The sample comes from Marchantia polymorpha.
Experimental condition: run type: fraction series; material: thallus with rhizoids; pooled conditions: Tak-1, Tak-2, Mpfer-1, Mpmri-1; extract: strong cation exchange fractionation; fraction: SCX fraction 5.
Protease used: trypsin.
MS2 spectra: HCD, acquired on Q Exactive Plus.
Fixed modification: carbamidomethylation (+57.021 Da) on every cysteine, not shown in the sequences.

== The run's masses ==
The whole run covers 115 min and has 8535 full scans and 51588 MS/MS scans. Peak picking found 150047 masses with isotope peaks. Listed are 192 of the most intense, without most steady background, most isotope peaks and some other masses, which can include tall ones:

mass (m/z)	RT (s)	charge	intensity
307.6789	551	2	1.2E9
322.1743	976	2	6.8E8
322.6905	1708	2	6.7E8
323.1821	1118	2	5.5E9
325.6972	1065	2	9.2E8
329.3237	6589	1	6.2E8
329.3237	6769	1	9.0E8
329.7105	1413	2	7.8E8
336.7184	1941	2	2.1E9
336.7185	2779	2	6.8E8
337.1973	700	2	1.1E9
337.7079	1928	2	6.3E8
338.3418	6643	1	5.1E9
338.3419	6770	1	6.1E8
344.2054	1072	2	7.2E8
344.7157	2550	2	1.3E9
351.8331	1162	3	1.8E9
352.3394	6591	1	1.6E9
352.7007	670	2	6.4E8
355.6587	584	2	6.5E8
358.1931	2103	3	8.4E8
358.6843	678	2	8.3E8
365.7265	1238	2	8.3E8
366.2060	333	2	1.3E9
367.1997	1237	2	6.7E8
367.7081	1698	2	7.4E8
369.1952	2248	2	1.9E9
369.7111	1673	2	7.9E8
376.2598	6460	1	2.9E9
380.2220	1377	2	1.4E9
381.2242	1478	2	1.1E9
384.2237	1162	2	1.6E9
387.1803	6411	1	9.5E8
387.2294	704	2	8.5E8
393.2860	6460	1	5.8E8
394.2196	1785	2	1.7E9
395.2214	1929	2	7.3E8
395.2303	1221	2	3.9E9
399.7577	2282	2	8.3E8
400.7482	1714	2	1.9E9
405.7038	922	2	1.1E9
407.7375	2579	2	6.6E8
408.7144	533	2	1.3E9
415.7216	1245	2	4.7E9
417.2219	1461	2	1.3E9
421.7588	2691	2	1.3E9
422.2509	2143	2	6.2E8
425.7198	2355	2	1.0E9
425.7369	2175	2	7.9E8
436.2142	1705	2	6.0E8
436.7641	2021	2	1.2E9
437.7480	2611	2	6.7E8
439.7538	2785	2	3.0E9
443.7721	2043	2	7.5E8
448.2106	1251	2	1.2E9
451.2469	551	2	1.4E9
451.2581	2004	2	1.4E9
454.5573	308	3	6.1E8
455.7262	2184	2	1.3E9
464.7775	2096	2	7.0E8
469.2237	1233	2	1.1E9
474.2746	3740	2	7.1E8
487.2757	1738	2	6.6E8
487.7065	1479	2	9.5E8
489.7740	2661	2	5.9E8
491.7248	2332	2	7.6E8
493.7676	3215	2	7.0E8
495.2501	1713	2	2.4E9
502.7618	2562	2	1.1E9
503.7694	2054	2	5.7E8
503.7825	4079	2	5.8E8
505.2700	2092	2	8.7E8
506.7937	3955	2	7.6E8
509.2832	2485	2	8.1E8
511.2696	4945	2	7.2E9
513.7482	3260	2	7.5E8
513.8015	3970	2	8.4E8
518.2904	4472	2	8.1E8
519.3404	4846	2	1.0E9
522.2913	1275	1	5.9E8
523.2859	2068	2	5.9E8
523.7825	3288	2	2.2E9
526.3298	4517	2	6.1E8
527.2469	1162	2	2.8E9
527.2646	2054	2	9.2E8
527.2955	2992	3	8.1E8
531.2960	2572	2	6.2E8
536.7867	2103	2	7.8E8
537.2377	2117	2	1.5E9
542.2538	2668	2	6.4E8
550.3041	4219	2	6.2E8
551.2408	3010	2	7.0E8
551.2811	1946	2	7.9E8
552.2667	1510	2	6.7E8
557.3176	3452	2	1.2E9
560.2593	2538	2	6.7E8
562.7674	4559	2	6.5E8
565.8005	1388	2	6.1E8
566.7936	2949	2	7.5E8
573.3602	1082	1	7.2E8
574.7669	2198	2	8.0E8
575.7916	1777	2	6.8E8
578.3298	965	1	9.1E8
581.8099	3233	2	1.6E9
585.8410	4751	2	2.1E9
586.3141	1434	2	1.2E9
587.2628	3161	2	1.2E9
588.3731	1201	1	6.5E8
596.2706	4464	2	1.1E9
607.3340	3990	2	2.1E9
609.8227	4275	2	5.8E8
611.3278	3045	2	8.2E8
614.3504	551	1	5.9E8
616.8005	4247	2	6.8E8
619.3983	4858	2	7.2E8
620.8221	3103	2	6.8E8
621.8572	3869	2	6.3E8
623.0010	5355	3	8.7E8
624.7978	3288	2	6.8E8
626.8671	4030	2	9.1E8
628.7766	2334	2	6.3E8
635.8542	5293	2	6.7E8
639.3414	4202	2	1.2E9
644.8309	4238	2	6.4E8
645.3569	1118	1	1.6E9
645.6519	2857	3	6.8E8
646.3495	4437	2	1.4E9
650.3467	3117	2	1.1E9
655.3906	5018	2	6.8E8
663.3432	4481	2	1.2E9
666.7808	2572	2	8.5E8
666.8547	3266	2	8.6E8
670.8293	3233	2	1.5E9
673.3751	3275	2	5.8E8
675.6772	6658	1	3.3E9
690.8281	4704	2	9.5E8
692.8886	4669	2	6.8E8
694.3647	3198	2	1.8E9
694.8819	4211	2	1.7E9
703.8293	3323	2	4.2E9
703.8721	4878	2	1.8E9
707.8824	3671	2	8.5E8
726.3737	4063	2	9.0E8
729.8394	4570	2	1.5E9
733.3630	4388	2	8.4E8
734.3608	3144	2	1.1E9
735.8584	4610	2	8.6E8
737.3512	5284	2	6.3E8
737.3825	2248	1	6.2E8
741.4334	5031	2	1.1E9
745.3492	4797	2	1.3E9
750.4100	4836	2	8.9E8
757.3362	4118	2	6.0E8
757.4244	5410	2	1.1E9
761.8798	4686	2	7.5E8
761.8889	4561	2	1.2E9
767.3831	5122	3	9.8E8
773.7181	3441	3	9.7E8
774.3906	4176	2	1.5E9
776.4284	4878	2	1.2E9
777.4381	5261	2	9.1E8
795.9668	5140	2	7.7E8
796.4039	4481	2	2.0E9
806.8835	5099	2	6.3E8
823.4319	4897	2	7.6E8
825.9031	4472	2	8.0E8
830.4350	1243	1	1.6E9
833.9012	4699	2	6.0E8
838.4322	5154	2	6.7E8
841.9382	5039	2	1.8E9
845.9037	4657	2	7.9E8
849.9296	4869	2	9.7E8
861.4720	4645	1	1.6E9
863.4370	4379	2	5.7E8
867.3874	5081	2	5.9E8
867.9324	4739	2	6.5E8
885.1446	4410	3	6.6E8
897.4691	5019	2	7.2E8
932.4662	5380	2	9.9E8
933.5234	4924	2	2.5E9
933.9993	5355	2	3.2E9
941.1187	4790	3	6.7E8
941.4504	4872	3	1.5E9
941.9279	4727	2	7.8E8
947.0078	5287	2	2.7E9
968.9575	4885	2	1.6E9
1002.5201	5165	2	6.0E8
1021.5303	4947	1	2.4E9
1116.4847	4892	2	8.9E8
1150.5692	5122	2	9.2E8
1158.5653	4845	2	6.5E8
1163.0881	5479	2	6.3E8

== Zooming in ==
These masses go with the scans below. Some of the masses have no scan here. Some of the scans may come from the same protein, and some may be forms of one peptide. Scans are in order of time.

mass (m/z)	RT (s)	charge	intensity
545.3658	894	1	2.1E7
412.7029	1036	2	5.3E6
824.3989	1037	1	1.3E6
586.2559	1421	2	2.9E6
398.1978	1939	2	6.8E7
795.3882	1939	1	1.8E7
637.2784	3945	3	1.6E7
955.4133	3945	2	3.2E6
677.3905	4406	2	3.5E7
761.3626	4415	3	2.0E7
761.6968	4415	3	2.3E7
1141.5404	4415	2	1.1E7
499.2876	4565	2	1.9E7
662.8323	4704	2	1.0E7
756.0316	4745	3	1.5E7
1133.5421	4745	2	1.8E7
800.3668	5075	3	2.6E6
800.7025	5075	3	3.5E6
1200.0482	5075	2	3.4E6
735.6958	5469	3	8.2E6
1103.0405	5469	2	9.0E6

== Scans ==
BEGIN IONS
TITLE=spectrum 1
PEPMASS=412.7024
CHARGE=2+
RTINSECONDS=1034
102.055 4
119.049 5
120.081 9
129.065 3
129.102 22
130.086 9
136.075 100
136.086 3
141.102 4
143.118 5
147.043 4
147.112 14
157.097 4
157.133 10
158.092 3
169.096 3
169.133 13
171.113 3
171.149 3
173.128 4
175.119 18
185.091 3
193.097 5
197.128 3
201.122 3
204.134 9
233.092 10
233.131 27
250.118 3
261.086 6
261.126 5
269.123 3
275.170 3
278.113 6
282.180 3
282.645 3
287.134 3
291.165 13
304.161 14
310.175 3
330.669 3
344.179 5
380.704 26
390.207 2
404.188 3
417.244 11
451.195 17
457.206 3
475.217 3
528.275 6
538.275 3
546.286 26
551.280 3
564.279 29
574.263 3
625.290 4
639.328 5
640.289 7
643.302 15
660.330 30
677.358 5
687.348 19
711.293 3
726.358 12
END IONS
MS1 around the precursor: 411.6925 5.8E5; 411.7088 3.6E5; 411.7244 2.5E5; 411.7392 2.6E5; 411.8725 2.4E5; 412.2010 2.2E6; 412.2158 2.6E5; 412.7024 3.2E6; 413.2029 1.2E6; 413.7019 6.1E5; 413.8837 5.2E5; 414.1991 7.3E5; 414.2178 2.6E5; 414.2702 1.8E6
Likeliest peptide: M[Oxidation]ILCSGK
Confidence: very high
Peak identities:
* 564.279 = y5+
* 233.131 = a2+
* 380.704 = prec-CH4SO++
* 129.102 = y1-H2O+
* 451.195 = y4+
* 147.112 = y1+
* 291.165 = y3+
* 204.134 = y2+
* 130.086 = y1-NH3+
* 261.126 = b2+
* 677.358 = y6+
* 330.669 = y6-NH3++
* 197.128 = b2-CH4SO+
* 404.188 = prec-NH3++
* 282.645 = y5++

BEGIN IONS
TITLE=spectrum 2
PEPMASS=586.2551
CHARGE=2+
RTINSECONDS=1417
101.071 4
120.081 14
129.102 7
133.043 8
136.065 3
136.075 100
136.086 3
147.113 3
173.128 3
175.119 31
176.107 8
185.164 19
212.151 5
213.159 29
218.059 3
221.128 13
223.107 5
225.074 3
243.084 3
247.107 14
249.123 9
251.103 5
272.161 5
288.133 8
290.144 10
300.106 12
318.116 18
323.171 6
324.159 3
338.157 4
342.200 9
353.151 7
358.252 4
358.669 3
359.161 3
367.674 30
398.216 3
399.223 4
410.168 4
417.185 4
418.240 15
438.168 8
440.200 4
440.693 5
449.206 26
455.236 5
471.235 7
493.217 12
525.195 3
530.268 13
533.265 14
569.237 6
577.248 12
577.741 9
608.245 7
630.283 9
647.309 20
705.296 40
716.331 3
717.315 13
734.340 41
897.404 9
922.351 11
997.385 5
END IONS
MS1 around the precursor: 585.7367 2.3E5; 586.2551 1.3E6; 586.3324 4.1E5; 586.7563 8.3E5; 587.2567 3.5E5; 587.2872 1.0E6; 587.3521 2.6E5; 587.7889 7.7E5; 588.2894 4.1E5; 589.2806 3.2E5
Likeliest peptide: [Gln->pyro-Glu]-QYYSNDKDR
Confidence: very high
Peak identities:
* 136.075 = immonium Y
* 734.340 = y6+
* 175.119 = y1+
* 367.674 = y6++
* 449.206 = y7++
* 647.309 = y5+
* 418.240 = y3+
* 533.265 = y4+
* 247.107 = a2+
* 717.315 = y6-NH3+
* 577.248 = prec-H2O++
* 290.144 = y2+
* 577.741 = prec-NH3++
* 897.404 = y7+
* 630.283 = y5-NH3+
* 438.168 = b3+
* 440.693 = y7-NH3++
* 997.385 = b8+
* 251.103 = int YS
* 223.107 = int YS-CO
* 410.168 = a3+
* 101.071 = immonium Q
* 440.200 = y7-H2O++
* 359.161 = y6-NH3++
* 358.669 = y6-H2O++
* 324.159 = y5++
* 716.331 = y6-H2O+
* 525.195 = b4+

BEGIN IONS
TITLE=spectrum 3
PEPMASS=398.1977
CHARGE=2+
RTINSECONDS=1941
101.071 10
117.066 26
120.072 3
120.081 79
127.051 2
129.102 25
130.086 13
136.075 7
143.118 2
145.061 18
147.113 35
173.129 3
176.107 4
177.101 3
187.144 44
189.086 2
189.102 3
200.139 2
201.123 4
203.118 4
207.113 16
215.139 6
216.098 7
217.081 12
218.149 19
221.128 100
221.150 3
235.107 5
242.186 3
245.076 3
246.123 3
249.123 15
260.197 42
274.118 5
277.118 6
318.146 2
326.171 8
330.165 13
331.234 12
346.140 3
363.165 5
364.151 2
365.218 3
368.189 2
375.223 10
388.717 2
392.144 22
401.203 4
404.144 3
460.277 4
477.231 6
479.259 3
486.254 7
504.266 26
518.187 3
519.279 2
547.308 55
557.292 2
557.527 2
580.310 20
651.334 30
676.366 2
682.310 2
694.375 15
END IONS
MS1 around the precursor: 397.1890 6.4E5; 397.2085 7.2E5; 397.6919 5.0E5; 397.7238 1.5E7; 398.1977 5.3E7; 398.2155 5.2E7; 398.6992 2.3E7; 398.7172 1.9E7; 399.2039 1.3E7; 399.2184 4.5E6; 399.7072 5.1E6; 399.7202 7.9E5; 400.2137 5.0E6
Likeliest peptide: GSFEDIK
Confidence: very high
Peak identities:
* 120.081 = immonium F
* 260.197 = y2+
* 147.113 = y1+
* 651.334 = y5+
* 117.066 = a2+
* 504.266 = y4+
* 129.102 = y1-H2O+
* 392.144 = int FED
* 145.061 = b2+
* 130.086 = y1-NH3+
* 375.223 = y3+
* 326.171 = y5++
* 486.254 = y4-H2O+
* 274.118 = b3-H2O+
* 346.140 = int SFE-H2O
* 242.186 = y2-H2O+
* 518.187 = b5-H2O+
* 364.151 = int SFE
* 127.051 = b2-H2O+
Probably mixed in: TFSELAK, 2+, precursor 398.22. Ions: y2+ 218.149, b2+ 249.123, y3+ 331.234, y4+ 460.277, y5+ 547.308, y6+ 694.375

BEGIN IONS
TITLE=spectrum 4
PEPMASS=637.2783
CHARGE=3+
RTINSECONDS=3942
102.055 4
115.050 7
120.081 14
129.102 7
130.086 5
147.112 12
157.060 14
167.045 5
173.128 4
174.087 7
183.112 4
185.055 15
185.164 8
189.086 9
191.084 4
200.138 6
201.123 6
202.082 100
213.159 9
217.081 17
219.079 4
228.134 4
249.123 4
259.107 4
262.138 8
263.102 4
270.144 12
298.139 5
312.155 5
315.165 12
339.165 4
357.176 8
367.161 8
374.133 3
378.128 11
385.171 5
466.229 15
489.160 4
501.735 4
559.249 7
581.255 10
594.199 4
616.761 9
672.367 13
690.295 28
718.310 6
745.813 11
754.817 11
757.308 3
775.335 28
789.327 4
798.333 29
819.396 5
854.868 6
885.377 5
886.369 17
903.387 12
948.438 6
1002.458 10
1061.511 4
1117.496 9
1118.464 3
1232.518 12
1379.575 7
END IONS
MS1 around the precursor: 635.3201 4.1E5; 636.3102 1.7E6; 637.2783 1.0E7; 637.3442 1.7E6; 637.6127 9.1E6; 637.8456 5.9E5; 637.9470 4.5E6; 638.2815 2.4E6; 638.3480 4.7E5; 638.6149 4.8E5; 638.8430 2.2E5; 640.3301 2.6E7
Likeliest peptide: SNLSEFDDVQGHDGFDK
Confidence: very high
Peak identities:
* 202.082 = b2+
* 798.333 = y14++
* 775.335 = y7+
* 690.295 = y12++
* 886.369 = y8-NH3+
* 217.081 = int SE
* 466.229 = y4+
* 185.055 = b2-NH3+
* 120.081 = immonium F
* 147.112 = y1+
* 903.387 = y8+
* 1232.518 = y11+
* 315.165 = b3+
* 745.813 = y13-H2O++
* 378.128 = int FDD
* 754.817 = y13++
* 581.255 = y5+
* 1002.458 = y9+
* 616.761 = y11++
* 189.086 = int SE-CO
* 1117.496 = y10+
* 262.138 = y2+
* 1379.575 = y12+
* 559.249 = y10++
* 174.087 = a2+
* 129.102 = y1-H2O+
* 201.123 = int LS
* 718.310 = y6+
* 854.868 = y15++
* 200.138 = int NL-CO
* 885.377 = y8-H2O+
* 298.139 = b3-NH3+
* 385.171 = b4-NH3+
* 130.086 = y1-NH3+
* 183.112 = int LS-H2O
* 789.327 = y14-H2O++
* 173.128 = int LS-CO
* 501.735 = y9++
* 102.055 = immonium E
* 263.102 = int FD
* 228.134 = int NL
* 1118.464 = b10-NH3+

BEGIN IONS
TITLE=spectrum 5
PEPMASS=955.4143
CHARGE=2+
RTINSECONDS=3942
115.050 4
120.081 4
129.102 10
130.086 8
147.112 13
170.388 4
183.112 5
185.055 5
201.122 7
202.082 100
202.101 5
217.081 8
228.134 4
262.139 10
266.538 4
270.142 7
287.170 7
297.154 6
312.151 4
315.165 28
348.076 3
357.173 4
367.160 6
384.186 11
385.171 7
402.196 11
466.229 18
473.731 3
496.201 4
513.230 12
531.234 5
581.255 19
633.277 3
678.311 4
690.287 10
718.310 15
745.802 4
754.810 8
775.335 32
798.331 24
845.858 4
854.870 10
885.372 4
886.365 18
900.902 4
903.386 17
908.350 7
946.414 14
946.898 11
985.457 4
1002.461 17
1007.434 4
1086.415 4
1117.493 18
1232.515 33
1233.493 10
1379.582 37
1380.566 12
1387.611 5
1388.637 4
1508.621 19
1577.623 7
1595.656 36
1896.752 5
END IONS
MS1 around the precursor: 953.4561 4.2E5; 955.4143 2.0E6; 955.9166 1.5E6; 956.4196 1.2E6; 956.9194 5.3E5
Same neutral mass as scan 4, at another charge and at about the same time. The peaks in common include scan 4's y9+, y10+, y11+, y12+, y12++, y13++, y14++ and y15++.
Likeliest peptide: SNLSEFDDVQGHDGFDK
Confidence: very high
Peak identities:
* 202.082 = b2+
* 1379.582 = y12+
* 1595.656 = y14+
* 1232.515 = y11+
* 775.335 = y7+
* 315.165 = b3+
* 798.331 = y14++
* 1508.621 = y13+
* 581.255 = y5+
* 886.365 = y8-NH3+
* 1117.493 = y10+
* 466.229 = y4+
* 1002.461 = y9+
* 903.386 = y8+
* 718.310 = y6+
* 946.414 = prec-H2O++
* 147.112 = y1+
* 513.230 = b5-H2O+
* 946.898 = prec-NH3++
* 384.186 = b4-H2O+
* 402.196 = b4+
* 854.870 = y15++
* 129.102 = y1-H2O+
* 690.287 = y12++
* 262.139 = y2+
* 217.081 = int SE
* 754.810 = y13++
* 130.086 = y1-NH3+
* 201.122 = int LS
* 287.170 = a3+
* 385.171 = b4-NH3+
* 908.350 = b8+
* 297.154 = b3-H2O+
* 183.112 = int LS-H2O
* 185.055 = b2-NH3+
* 531.234 = b5+
* 845.858 = y15-H2O++
* 228.134 = int NL
* 885.372 = y8-H2O+
* 120.081 = immonium F
* 745.802 = y13-H2O++
* 1007.434 = b9+
* 678.311 = b6+

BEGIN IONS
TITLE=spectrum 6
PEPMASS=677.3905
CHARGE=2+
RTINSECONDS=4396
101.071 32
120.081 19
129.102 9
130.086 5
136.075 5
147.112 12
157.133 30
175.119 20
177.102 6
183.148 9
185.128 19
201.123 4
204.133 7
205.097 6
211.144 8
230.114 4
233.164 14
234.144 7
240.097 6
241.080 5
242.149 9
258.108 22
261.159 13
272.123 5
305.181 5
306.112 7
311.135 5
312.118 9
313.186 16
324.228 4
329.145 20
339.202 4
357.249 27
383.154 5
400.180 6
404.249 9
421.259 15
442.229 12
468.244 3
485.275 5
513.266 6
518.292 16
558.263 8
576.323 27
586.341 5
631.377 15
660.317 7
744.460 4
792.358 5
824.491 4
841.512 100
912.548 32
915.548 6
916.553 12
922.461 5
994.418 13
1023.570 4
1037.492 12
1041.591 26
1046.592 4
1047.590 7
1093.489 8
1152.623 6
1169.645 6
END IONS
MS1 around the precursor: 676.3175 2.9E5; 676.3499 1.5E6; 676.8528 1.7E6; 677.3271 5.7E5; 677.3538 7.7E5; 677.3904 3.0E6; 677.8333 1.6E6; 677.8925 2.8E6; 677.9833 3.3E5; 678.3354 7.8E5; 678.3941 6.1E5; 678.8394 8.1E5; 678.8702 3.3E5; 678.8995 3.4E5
Likeliest peptide: ALQEAPIINGLSK
Confidence: very high
Peak identities:
* 841.512 = y8+
* 101.071 = immonium Q
* 912.548 = y9+
* 157.133 = a2+
* 576.323 = y11-H2O++
* 1041.591 = y10+
* 258.108 = int QE
* 329.145 = int QEA
* 185.128 = b2+
* 313.186 = b3+
* 518.292 = y5+
* 631.377 = y6+
* 421.259 = y8++
* 442.229 = b4+
* 147.112 = y1+
* 183.148 = int PI-CO
* 404.249 = y4+
* 242.149 = int LQ
* 129.102 = y1-H2O+
* 211.144 = int PI
* 234.144 = y2+
* 1152.623 = y11-NH3+
* 240.097 = int QE-H2O
* 513.266 = b5+
* 1169.645 = y11+
* 311.135 = int QEA-H2O
* 130.086 = y1-NH3+
* 824.491 = y8-NH3+
* 230.114 = int QE-CO
* 744.460 = y7+
* 201.123 = int LS
* 324.228 = int PII

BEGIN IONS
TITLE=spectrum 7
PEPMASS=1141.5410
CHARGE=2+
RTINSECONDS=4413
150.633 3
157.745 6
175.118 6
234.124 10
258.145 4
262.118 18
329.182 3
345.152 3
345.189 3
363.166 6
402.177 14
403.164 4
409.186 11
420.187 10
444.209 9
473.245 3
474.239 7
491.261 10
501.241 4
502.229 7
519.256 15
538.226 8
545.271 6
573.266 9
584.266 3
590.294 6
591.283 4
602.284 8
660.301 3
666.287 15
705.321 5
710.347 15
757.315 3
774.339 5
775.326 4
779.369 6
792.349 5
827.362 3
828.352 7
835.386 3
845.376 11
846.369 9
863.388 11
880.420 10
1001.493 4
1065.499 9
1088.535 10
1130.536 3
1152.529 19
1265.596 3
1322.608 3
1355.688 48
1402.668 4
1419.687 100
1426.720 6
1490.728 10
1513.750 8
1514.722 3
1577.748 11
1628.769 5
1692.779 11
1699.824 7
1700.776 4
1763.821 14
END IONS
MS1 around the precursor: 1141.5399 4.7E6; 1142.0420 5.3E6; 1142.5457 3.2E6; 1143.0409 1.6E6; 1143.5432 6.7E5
Likeliest peptide: NFTGVADSAPGLSGQTIQESM[Oxidation]R
Confidence: very high
Peak identities:
* 1419.687 = y13+
* 1355.688 = y13-CH4SO+
* 1152.529 = y10+
* 262.118 = b2+
* 710.347 = y13++
* 519.256 = b5+
* 666.287 = y5+
* 402.177 = b4-H2O+
* 1763.821 = y17+
* 845.376 = b9-H2O+
* 1577.748 = y15+
* 1692.779 = y16+
* 863.388 = b9+
* 409.186 = y3+
* 1490.728 = y14+
* 491.261 = a5+
* 234.124 = a2+
* 1088.535 = y10-CH4SO+
* 420.187 = b4+
* 880.420 = y7+
* 1065.499 = y9+
* 846.369 = b9-NH3+
* 573.266 = b6-NH3+
* 538.226 = y4+
* 602.284 = y5-CH4SO+
* 1513.750 = y15-CH4SO+
* 1699.824 = y17-CH4SO+
* 502.229 = b5-NH3+
* 590.294 = b6+
* 363.166 = b3+
* 175.118 = y1+
* 779.369 = y6+
* 1426.720 = y14-CH4SO+
* 705.321 = b7+
* 792.349 = b8+
* 774.339 = b8-H2O+
* 1001.493 = y9-CH4SO+
* 1402.668 = b15+
* 775.326 = b8-NH3+
* 403.164 = b4-NH3+
* 501.241 = b5-H2O+
* 258.145 = int TGV
* 345.189 = y3-CH4SO+
* 329.182 = int TGVA
* 345.152 = b3-H2O+
* 1130.536 = b12+

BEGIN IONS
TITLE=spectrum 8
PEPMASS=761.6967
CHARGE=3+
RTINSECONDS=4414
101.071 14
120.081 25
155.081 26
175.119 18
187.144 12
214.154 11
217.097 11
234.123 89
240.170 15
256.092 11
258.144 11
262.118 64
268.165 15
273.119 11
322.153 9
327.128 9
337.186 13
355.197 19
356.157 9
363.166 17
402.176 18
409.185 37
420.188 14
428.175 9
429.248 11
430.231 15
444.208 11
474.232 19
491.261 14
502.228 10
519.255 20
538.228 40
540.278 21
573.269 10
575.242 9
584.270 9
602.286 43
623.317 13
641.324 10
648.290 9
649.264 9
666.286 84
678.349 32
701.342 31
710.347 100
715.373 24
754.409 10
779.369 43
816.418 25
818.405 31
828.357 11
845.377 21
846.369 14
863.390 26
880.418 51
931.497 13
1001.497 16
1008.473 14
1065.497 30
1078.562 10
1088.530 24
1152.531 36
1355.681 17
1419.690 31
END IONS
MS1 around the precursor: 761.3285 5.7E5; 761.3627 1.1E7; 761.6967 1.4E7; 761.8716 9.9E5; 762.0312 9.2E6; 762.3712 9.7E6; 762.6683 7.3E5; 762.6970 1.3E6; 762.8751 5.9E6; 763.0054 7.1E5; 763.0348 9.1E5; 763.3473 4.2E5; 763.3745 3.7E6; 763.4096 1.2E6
Likeliest peptide: NFTGVADSAPGLSGQTIQESM[Oxidation]R as its M+1 isotope
Confidence: very high
Peak identities:
* 710.347 = y13++
* 234.123 = a2+
* 666.286 = y5+
* 262.118 = b2+
* 880.418 = y7+
* 779.369 = y6+
* 602.286 = y5-CH4SO+
* 538.228 = y4+
* 409.185 = y3+
* 1152.531 = y10+
* 678.349 = y13-CH4SO++
* 701.342 = y13-H2O++
* 1419.690 = y13+
* 1065.497 = y9+
* 155.081 = int PG
* 863.390 = b9+
* 816.418 = y7-CH4SO+
* 120.081 = immonium F
* 1088.530 = y10-CH4SO+
* 715.373 = y6-CH4SO+
* 540.278 = int PGLSGQ
* 845.377 = b9-H2O+
* 519.255 = b5+
* 474.232 = y4-CH4SO+
* 355.197 = int PGLS
* 175.119 = y1+
* 402.176 = b4-H2O+
* 1355.681 = y13-CH4SO+
* 363.166 = b3+
* 1001.497 = y9-CH4SO+
* 268.165 = int PGL
* 101.071 = immonium Q
* 420.188 = b4+
* 1008.473 = y8+
* 491.261 = a5+
* 846.369 = b9-NH3+
* 273.119 = int SGQ
* 258.144 = int TGV
* 573.269 = b6-NH3+
* 502.228 = b5-NH3+
* 322.153 = y2+
* 649.264 = y5-NH3+

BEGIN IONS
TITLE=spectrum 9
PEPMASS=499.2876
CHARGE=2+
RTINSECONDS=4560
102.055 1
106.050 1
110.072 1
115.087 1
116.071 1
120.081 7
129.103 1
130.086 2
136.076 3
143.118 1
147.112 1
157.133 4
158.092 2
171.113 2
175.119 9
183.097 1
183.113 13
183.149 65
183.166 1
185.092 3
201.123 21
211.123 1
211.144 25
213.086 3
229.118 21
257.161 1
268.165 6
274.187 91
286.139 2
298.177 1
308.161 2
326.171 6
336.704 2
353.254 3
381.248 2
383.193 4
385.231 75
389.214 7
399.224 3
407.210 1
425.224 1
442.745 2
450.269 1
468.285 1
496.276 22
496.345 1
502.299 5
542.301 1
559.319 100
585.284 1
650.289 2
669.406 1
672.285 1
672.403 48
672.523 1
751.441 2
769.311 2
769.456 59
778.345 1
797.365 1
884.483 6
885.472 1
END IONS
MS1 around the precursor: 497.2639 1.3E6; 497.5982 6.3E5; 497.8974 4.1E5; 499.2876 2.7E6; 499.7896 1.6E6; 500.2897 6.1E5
Likeliest peptide: LDPLGLDVR
Confidence: very high
Peak identities:
* 559.319 = y5+
* 274.187 = y2+
* 385.231 = y7++
* 183.149 = int PL-CO
* 769.456 = y7+
* 672.403 = y6+
* 211.144 = int PL
* 496.276 = b5+
* 201.123 = a2+
* 229.118 = b2+
* 175.119 = y1+
* 389.214 = y3+
* 268.165 = int PLG
* 326.171 = b3+
* 884.483 = y8+
* 502.299 = y4+
* 383.193 = int DPLG
* 213.086 = int DP
* 185.092 = int DP-CO
* 399.224 = int LGLD
* 442.745 = y8++
* 171.113 = int LG
* 336.704 = y6++
* 381.248 = int PLGL
* 286.139 = int GLD
* 308.161 = b3-H2O+
* 158.092 = y1-NH3+
* 751.441 = y7-H2O+
* 257.161 = y2-NH3+
* 143.118 = int LG-CO
* 298.177 = a3+
* 468.285 = a5+

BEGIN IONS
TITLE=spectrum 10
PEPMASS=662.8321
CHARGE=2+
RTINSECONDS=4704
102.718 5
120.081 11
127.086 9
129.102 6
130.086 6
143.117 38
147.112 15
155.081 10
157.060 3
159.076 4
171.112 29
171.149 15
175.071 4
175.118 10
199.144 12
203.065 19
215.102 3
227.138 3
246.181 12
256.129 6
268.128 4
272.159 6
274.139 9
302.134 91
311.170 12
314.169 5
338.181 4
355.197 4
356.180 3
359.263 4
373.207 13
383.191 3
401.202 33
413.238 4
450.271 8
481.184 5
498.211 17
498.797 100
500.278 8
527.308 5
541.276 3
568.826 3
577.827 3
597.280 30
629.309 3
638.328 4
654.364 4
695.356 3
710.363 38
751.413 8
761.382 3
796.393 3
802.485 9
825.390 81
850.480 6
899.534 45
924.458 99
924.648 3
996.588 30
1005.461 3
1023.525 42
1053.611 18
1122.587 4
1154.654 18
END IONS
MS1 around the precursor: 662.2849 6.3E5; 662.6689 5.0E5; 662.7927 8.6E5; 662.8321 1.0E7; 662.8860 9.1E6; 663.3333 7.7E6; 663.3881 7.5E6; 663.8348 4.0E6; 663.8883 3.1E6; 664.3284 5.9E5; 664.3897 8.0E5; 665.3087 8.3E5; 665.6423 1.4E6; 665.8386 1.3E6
Likeliest peptide: SDVVVDIVCYR
Confidence: very high
Peak identities:
* 924.458 = y7+
* 302.134 = b3+
* 825.390 = y6+
* 1023.525 = y8+
* 710.363 = y5+
* 401.202 = b4+
* 597.280 = y4+
* 203.065 = b2+
* 498.211 = y3+
* 171.149 = int VV-CO
* 373.207 = a4+
* 199.144 = int VV
* 175.118 = y1+
* 274.139 = a3+
* 314.169 = int DVV
* 481.184 = y3-NH3+
* 338.181 = y2+
* 1122.587 = y9+
* 175.071 = a2+
* 413.238 = int DVVV
* 383.191 = b4-H2O+
* 215.102 = int DV
Probably mixed in: AVTGPPGCLLIVK, 2+, precursor 662.89. Ions: y1+ 147.112, b2+ 171.112, y2+ 246.181, b3+ 272.159, y3+ 359.263, y7+ 802.485, y8+ 899.534, y9+ 996.588, y10+ 1053.611, y11+ 1154.654

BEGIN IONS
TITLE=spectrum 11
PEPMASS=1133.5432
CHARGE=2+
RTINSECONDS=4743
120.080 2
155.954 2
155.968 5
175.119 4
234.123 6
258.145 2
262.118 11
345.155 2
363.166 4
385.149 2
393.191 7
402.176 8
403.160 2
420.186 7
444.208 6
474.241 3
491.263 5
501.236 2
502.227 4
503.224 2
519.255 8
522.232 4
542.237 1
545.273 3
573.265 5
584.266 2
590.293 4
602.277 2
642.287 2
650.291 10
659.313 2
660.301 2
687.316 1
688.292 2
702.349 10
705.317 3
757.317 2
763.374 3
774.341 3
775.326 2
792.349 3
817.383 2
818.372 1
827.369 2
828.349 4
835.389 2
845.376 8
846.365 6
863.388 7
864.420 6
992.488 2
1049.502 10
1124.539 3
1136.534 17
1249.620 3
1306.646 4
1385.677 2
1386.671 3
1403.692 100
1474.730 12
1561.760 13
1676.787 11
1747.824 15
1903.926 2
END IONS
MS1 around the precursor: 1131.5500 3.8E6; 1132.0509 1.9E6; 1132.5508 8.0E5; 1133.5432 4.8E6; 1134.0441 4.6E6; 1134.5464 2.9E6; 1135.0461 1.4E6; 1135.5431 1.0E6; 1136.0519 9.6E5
Relative to scan 7, this peptide measures about 16.00 Da lighter. Recurring here: scan 7's b3+, b4+, b5+, b6+, b7+, b8+, b9+ and y1+. Shifted by that mass: that scan's y3+ to 393.191, y4+ to 522.232, y5+ to 650.291, y6+ to 763.374, y7+ to 864.420.
Likeliest peptide: NFTGVADSAPGLSGQTIQESMR
Confidence: very high
Peak identities:
* 1403.692 = y13+
* 1136.534 = y10+
* 1747.824 = y17+
* 1561.760 = y15+
* 1474.730 = y14+
* 1676.787 = y16+
* 262.118 = b2+
* 650.291 = y5+
* 702.349 = y13++
* 1049.502 = y9+
* 519.255 = b5+
* 402.176 = b4-H2O+
* 845.376 = b9-H2O+
* 420.186 = b4+
* 393.191 = y3+
* 863.388 = b9+
* 864.420 = y7+
* 234.123 = a2+
* 846.365 = b9-NH3+
* 491.263 = a5+
* 573.265 = b6-NH3+
* 522.232 = y4+
* 363.166 = b3+
* 1306.646 = y12+
* 502.227 = b5-NH3+
* 590.293 = b6+
* 175.119 = y1+
* 792.349 = b8+
* 1249.620 = y11+
* 774.341 = b8-H2O+
* 1124.539 = prec-H2O++
* 763.374 = y6+
* 1386.671 = y13-NH3+
* 705.317 = b7+
* 1385.677 = y13-H2O+
* 258.145 = int TGV
* 775.326 = b8-NH3+
* 1903.926 = y19+
* 345.155 = b3-H2O+
* 403.160 = b4-NH3+
* 835.389 = a9+
* 120.080 = immonium F
* 688.292 = b7-NH3+
* 992.488 = y8+

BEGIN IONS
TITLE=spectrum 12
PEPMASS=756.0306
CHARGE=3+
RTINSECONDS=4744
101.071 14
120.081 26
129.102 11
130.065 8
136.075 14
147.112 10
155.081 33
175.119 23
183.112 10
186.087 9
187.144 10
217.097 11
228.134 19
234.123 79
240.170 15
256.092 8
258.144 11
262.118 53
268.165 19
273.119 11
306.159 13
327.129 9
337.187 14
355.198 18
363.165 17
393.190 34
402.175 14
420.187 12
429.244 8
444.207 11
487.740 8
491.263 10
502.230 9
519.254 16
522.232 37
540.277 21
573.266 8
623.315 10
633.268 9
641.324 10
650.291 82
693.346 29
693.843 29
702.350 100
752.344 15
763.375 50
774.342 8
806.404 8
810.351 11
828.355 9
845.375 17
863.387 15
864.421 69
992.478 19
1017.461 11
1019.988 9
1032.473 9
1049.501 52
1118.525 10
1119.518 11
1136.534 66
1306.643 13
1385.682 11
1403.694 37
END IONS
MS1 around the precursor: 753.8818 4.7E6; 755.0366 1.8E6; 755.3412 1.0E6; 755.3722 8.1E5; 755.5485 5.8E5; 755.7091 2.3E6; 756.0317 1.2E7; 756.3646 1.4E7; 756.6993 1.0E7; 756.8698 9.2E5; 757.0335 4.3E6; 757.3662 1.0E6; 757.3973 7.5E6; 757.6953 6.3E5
Same neutral mass as scan 11, in a different charge state and at about the same time. Recurring here: that scan's y6+, y7+, y8+, y9+, y10+, y12+, y13+ and y13++.
Likeliest peptide: NFTGVADSAPGLSGQTIQESMR
Confidence: very high
Peak identities:
* 702.350 = y13++
* 650.291 = y5+
* 234.123 = a2+
* 864.421 = y7+
* 1136.534 = y10+
* 262.118 = b2+
* 1049.501 = y9+
* 763.375 = y6+
* 522.232 = y4+
* 1403.694 = y13+
* 393.190 = y3+
* 155.081 = int PG
* 693.843 = y13-NH3++
* 693.346 = y13-H2O++
* 120.081 = immonium F
* 175.119 = y1+
* 540.277 = int PGLSGQ
* 992.478 = y8+
* 268.165 = int PGL
* 228.134 = int GVA
* 355.198 = int PGLS
* 363.165 = b3+
* 845.375 = b9-H2O+
* 519.254 = b5+
* 863.387 = b9+
* 402.175 = b4-H2O+
* 101.071 = immonium Q
* 1306.643 = y12+
* 306.159 = y2+
* 420.187 = b4+
* 258.144 = int TGV
* 273.119 = int SGQ
* 1385.682 = y13-H2O+
* 1017.461 = b11+
* 491.263 = a5+
* 1118.525 = y10-H2O+
* 633.268 = y5-NH3+
* 186.087 = int GQ
* 1032.473 = y9-NH3+
* 502.230 = b5-NH3+
* 487.740 = y8-H2O++
* 774.342 = b8-H2O+
* 573.266 = b6-NH3+

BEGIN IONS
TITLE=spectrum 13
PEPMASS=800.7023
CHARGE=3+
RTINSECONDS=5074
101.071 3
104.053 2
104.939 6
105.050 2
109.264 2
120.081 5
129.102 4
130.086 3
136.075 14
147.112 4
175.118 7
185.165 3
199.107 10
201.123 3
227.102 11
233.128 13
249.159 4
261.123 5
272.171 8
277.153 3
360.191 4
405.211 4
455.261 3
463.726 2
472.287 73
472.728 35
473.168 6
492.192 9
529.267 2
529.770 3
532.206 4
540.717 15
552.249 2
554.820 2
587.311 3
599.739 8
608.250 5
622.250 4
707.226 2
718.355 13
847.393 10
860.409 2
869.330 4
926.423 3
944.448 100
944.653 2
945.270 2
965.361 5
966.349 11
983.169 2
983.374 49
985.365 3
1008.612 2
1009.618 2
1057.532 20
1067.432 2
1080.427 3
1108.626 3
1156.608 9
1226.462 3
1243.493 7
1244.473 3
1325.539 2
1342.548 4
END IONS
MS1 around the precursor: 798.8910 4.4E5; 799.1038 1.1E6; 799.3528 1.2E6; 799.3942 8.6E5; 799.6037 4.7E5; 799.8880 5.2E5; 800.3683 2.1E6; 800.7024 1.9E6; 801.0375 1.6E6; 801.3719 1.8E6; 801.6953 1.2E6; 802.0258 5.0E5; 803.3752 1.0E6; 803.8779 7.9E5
Likeliest peptide: YLQM[Oxidation]SDDNPYVIPEMDPSLR as its M+1 isotope
Confidence: very high
Peak identities:
* 944.448 = y8+
* 472.287 = y4+
* 983.374 = b8+
* 472.728 = y8++
* 1057.532 = y9+
* 136.075 = immonium Y
* 233.128 = int PY-CO
* 718.355 = y6+
* 227.102 = int PE
* 966.349 = b8-NH3+
* 847.393 = y7+
* 199.107 = int PE-CO
* 1156.608 = y10+
* 1243.493 = b10+
* 175.118 = y1+
* 473.168 = int PEMD
* 261.123 = int PY
* 965.361 = b8-H2O+
* 405.211 = b3+
* 869.330 = b7+
* 360.191 = int PYV
* 622.250 = b5-NH3+
* 1342.548 = b11+
* 249.159 = a2+
* 455.261 = y4-NH3+
* 277.153 = b2+
* 101.071 = immonium Q
* 529.770 = y9++ iso1
* 1226.462 = b10-NH3+
* 587.311 = y5+
* 1080.427 = b9+
* 201.123 = int SL
* 552.249 = b4+
* 104.053 = immonium M
* 529.267 = y9++
* 463.726 = y8-H2O++
* 1325.539 = b11-NH3+

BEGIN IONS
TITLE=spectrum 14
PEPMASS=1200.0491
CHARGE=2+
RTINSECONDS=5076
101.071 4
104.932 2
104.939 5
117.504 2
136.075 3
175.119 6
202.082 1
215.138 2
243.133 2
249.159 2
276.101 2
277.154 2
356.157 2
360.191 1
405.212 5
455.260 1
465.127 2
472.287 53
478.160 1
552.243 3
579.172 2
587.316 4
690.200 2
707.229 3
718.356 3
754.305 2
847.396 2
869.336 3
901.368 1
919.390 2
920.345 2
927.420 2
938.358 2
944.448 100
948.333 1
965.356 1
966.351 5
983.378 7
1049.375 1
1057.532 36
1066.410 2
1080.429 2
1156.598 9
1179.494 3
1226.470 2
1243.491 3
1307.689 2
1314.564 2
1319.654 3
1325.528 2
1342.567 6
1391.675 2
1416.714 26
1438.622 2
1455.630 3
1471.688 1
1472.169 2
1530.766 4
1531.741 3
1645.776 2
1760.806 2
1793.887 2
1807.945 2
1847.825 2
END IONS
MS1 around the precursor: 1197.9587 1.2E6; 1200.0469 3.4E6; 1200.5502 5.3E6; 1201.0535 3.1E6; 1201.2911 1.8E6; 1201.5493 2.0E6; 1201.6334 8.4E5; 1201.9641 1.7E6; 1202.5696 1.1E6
Likeliest peptide: YLQM[Oxidation]SDDNPYVIPEMDPSLR
Confidence: very high
Peak identities:
* 944.448 = y8+
* 472.287 = y4+
* 1057.532 = y9+
* 1416.714 = y12+
* 1156.598 = y10+
* 983.378 = b8+
* 175.119 = y1+
* 1342.567 = b11+
* 966.351 = b8-NH3+
* 405.212 = b3+
* 587.316 = y5+
* 101.071 = immonium Q
* 1530.766 = y13+
* 718.356 = y6+
* 552.243 = b4+
* 869.336 = b7+
* 1455.630 = b12+
* 1319.654 = y11+
* 136.075 = immonium Y
* 1179.494 = b10-CH4SO+
* 1243.491 = b10+
* 1226.470 = b10-NH3+
* 1847.825 = y16+
* 249.159 = a2+
* 1314.564 = a11+
* 847.396 = y7+
* 1325.528 = b11-NH3+
* 276.101 = int QM[Oxidation]
* 1438.622 = b12-NH3+
* 754.305 = b6+
* 1080.429 = b9+
* 1760.806 = y15+
* 1645.776 = y14+
* 277.154 = b2+
* 465.127 = int M[Oxidation]SDD
* 927.420 = y8-NH3+
* 360.191 = int PYV
* 478.160 = int QM[Oxidation]SD
* 455.260 = y4-NH3+
* 965.356 = b8-H2O+

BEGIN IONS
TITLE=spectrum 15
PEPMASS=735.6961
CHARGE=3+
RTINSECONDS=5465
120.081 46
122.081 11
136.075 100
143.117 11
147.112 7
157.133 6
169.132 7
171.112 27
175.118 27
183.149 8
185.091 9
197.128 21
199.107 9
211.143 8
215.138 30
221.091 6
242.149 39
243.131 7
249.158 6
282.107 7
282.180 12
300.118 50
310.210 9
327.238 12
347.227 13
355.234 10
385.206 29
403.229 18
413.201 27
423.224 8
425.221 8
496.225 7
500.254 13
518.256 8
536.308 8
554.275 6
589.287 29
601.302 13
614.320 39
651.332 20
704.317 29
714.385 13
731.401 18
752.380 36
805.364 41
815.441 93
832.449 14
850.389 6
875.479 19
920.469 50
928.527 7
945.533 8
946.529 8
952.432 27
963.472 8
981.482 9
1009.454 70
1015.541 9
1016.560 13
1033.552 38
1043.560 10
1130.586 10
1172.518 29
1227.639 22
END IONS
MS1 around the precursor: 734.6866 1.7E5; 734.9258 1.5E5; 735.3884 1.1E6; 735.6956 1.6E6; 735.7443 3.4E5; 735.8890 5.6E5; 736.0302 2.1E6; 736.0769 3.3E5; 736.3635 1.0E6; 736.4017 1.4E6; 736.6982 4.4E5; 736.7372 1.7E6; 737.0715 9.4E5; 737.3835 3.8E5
Likeliest peptide: TPPVELDPALYGFTDADLDR
Confidence: very high
Peak identities:
* 136.075 = immonium Y
* 1009.454 = y9+
* 920.469 = b9+
* 120.081 = immonium F
* 805.364 = y7+
* 1033.552 = b10+
* 752.380 = b7+
* 215.138 = int EL-CO
* 704.317 = y6+
* 1172.518 = y10+
* 589.287 = y5+
* 952.432 = y8+
* 175.118 = y1+
* 171.112 = a2+
* 197.128 = int PV
* 651.332 = int PPVELD
* 403.229 = y3+
* 282.180 = int PAL
* 199.107 = b2+
* 1015.541 = b10-H2O+
* 536.308 = int PPVEL
* 518.256 = y4+
* 423.224 = int PPVE
* 169.132 = int PV-CO
* 496.225 = y9-H2O++
* 243.131 = int EL
* 554.275 = int PVELD
* 221.091 = int YG

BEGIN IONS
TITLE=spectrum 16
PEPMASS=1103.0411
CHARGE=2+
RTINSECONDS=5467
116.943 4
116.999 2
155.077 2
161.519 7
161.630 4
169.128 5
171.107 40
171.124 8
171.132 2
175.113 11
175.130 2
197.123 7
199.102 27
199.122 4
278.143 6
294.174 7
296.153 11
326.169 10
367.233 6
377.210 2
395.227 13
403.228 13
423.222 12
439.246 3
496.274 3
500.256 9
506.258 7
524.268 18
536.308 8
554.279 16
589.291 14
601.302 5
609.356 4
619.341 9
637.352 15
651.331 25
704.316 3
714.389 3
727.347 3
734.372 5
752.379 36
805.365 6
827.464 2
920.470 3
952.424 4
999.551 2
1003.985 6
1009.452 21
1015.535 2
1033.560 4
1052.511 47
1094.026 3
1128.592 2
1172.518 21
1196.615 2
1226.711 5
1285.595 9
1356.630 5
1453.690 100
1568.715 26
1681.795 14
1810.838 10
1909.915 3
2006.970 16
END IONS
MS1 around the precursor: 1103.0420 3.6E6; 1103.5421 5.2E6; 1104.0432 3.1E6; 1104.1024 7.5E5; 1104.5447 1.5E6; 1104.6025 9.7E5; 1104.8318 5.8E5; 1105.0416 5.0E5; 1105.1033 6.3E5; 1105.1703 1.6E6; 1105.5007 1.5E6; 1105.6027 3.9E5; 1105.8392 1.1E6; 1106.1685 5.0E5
The same neutral mass as scan 15, at another charge and at about the same time. Shared peaks include scan 15's b10+, y3+, y5+, y6+, y7+, y8+, y9+ and y10+.
Likeliest peptide: TPPVELDPALYGFTDADLDR
Confidence: very high
Peak identities:
* 1453.690 = y13+
* 1052.511 = y19++
* 752.379 = b7+
* 1568.715 = y14+
* 651.331 = int PPVELD
* 1009.452 = y9+
* 1172.518 = y10+
* 524.268 = b5+
* 554.279 = int PVELD
* 2006.970 = y18+
* 637.352 = b6+
* 1681.795 = y15+
* 589.291 = y5+
* 395.227 = b4+
* 403.228 = y3+
* 423.222 = int PPVE
* 326.169 = int PVE
* 1810.838 = y16+
* 619.341 = b6-H2O+
* 1285.595 = y11+
* 536.308 = int PPVEL
* 506.258 = b5-H2O+
* 805.365 = y7+
* 367.233 = a4+
* 1003.985 = y18++
* 734.372 = b7-H2O+
* 1356.630 = y12+
* 1033.560 = b10+
* 609.356 = a6+
* 952.424 = y8+
* 1094.026 = prec-H2O++
* 496.274 = a5+
* 920.470 = b9+
* 704.316 = y6+
* 727.347 = y13++
* 1909.915 = y17+
* 1015.535 = b10-H2O+
* 1196.615 = b11+

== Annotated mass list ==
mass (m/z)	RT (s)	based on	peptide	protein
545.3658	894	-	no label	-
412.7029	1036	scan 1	M[Oxidation]ILCSGK	2-oxoglutarate dehydrogenase, mitochondrial (A0A176WDE6)
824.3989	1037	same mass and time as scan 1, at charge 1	M[Oxidation]ILCSGK	2-oxoglutarate dehydrogenase, mitochondrial (A0A176WDE6)
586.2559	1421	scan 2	[Gln->pyro-Glu]-QYYSNDKDR	2-oxoglutarate dehydrogenase, mitochondrial (A0A176WDE6)
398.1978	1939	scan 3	GSFEDIK	2-oxoglutarate dehydrogenase, mitochondrial (A0A176WDE6)
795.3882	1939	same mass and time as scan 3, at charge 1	GSFEDIK	2-oxoglutarate dehydrogenase, mitochondrial (A0A176WDE6)
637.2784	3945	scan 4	SNLSEFDDVQGHDGFDK	2-oxoglutarate dehydrogenase, mitochondrial (A0A176WDE6)
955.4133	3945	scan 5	SNLSEFDDVQGHDGFDK	2-oxoglutarate dehydrogenase, mitochondrial (A0A176WDE6)
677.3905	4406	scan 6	ALQEAPIINGLSK	2-oxoglutarate dehydrogenase, mitochondrial (A0A176WDE6)
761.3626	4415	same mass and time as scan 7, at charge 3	NFTGVADSAPGLSGQTIQESM[Oxidation]R	2-oxoglutarate dehydrogenase, mitochondrial (A0A176WDE6)
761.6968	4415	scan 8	NFTGVADSAPGLSGQTIQESM[Oxidation]R as its M+1 isotope	2-oxoglutarate dehydrogenase, mitochondrial (A0A176WDE6)
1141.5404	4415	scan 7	NFTGVADSAPGLSGQTIQESM[Oxidation]R	2-oxoglutarate dehydrogenase, mitochondrial (A0A176WDE6)
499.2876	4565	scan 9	LDPLGLDVR	2-oxoglutarate dehydrogenase, mitochondrial (A0A176WDE6)
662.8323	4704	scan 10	SDVVVDIVCYR	2-oxoglutarate dehydrogenase, mitochondrial (A0A176WDE6)
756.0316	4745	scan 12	NFTGVADSAPGLSGQTIQESMR	2-oxoglutarate dehydrogenase, mitochondrial (A0A176WDE6)
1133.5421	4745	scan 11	NFTGVADSAPGLSGQTIQESMR	2-oxoglutarate dehydrogenase, mitochondrial (A0A176WDE6)
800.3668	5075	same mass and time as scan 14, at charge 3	YLQM[Oxidation]SDDNPYVIPEMDPSLR	2-oxoglutarate dehydrogenase, mitochondrial (A0A176WDE6)
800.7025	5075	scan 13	YLQM[Oxidation]SDDNPYVIPEMDPSLR as its M+1 isotope	2-oxoglutarate dehydrogenase, mitochondrial (A0A176WDE6)
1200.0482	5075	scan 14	YLQM[Oxidation]SDDNPYVIPEMDPSLR	2-oxoglutarate dehydrogenase, mitochondrial (A0A176WDE6)
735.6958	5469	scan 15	TPPVELDPALYGFTDADLDR	2-oxoglutarate dehydrogenase, mitochondrial (A0A176WDE6)
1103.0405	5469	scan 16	TPPVELDPALYGFTDADLDR	2-oxoglutarate dehydrogenase, mitochondrial (A0A176WDE6)

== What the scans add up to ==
- Scans 1, 2, 3, 4, 5, 6, 7, 8, 9, 10, 11, 12, 13, 14, 15 and 16: 10 peptides of 2-oxoglutarate dehydrogenase, mitochondrial (AXG93_4188s1010, A0A176WDE6). These scans cover residues 118-139, 157-185, 400-408, 507-517, 803-822, 873-889, 914-920, 995-1001 and 1030-1042 of its 1049 residues.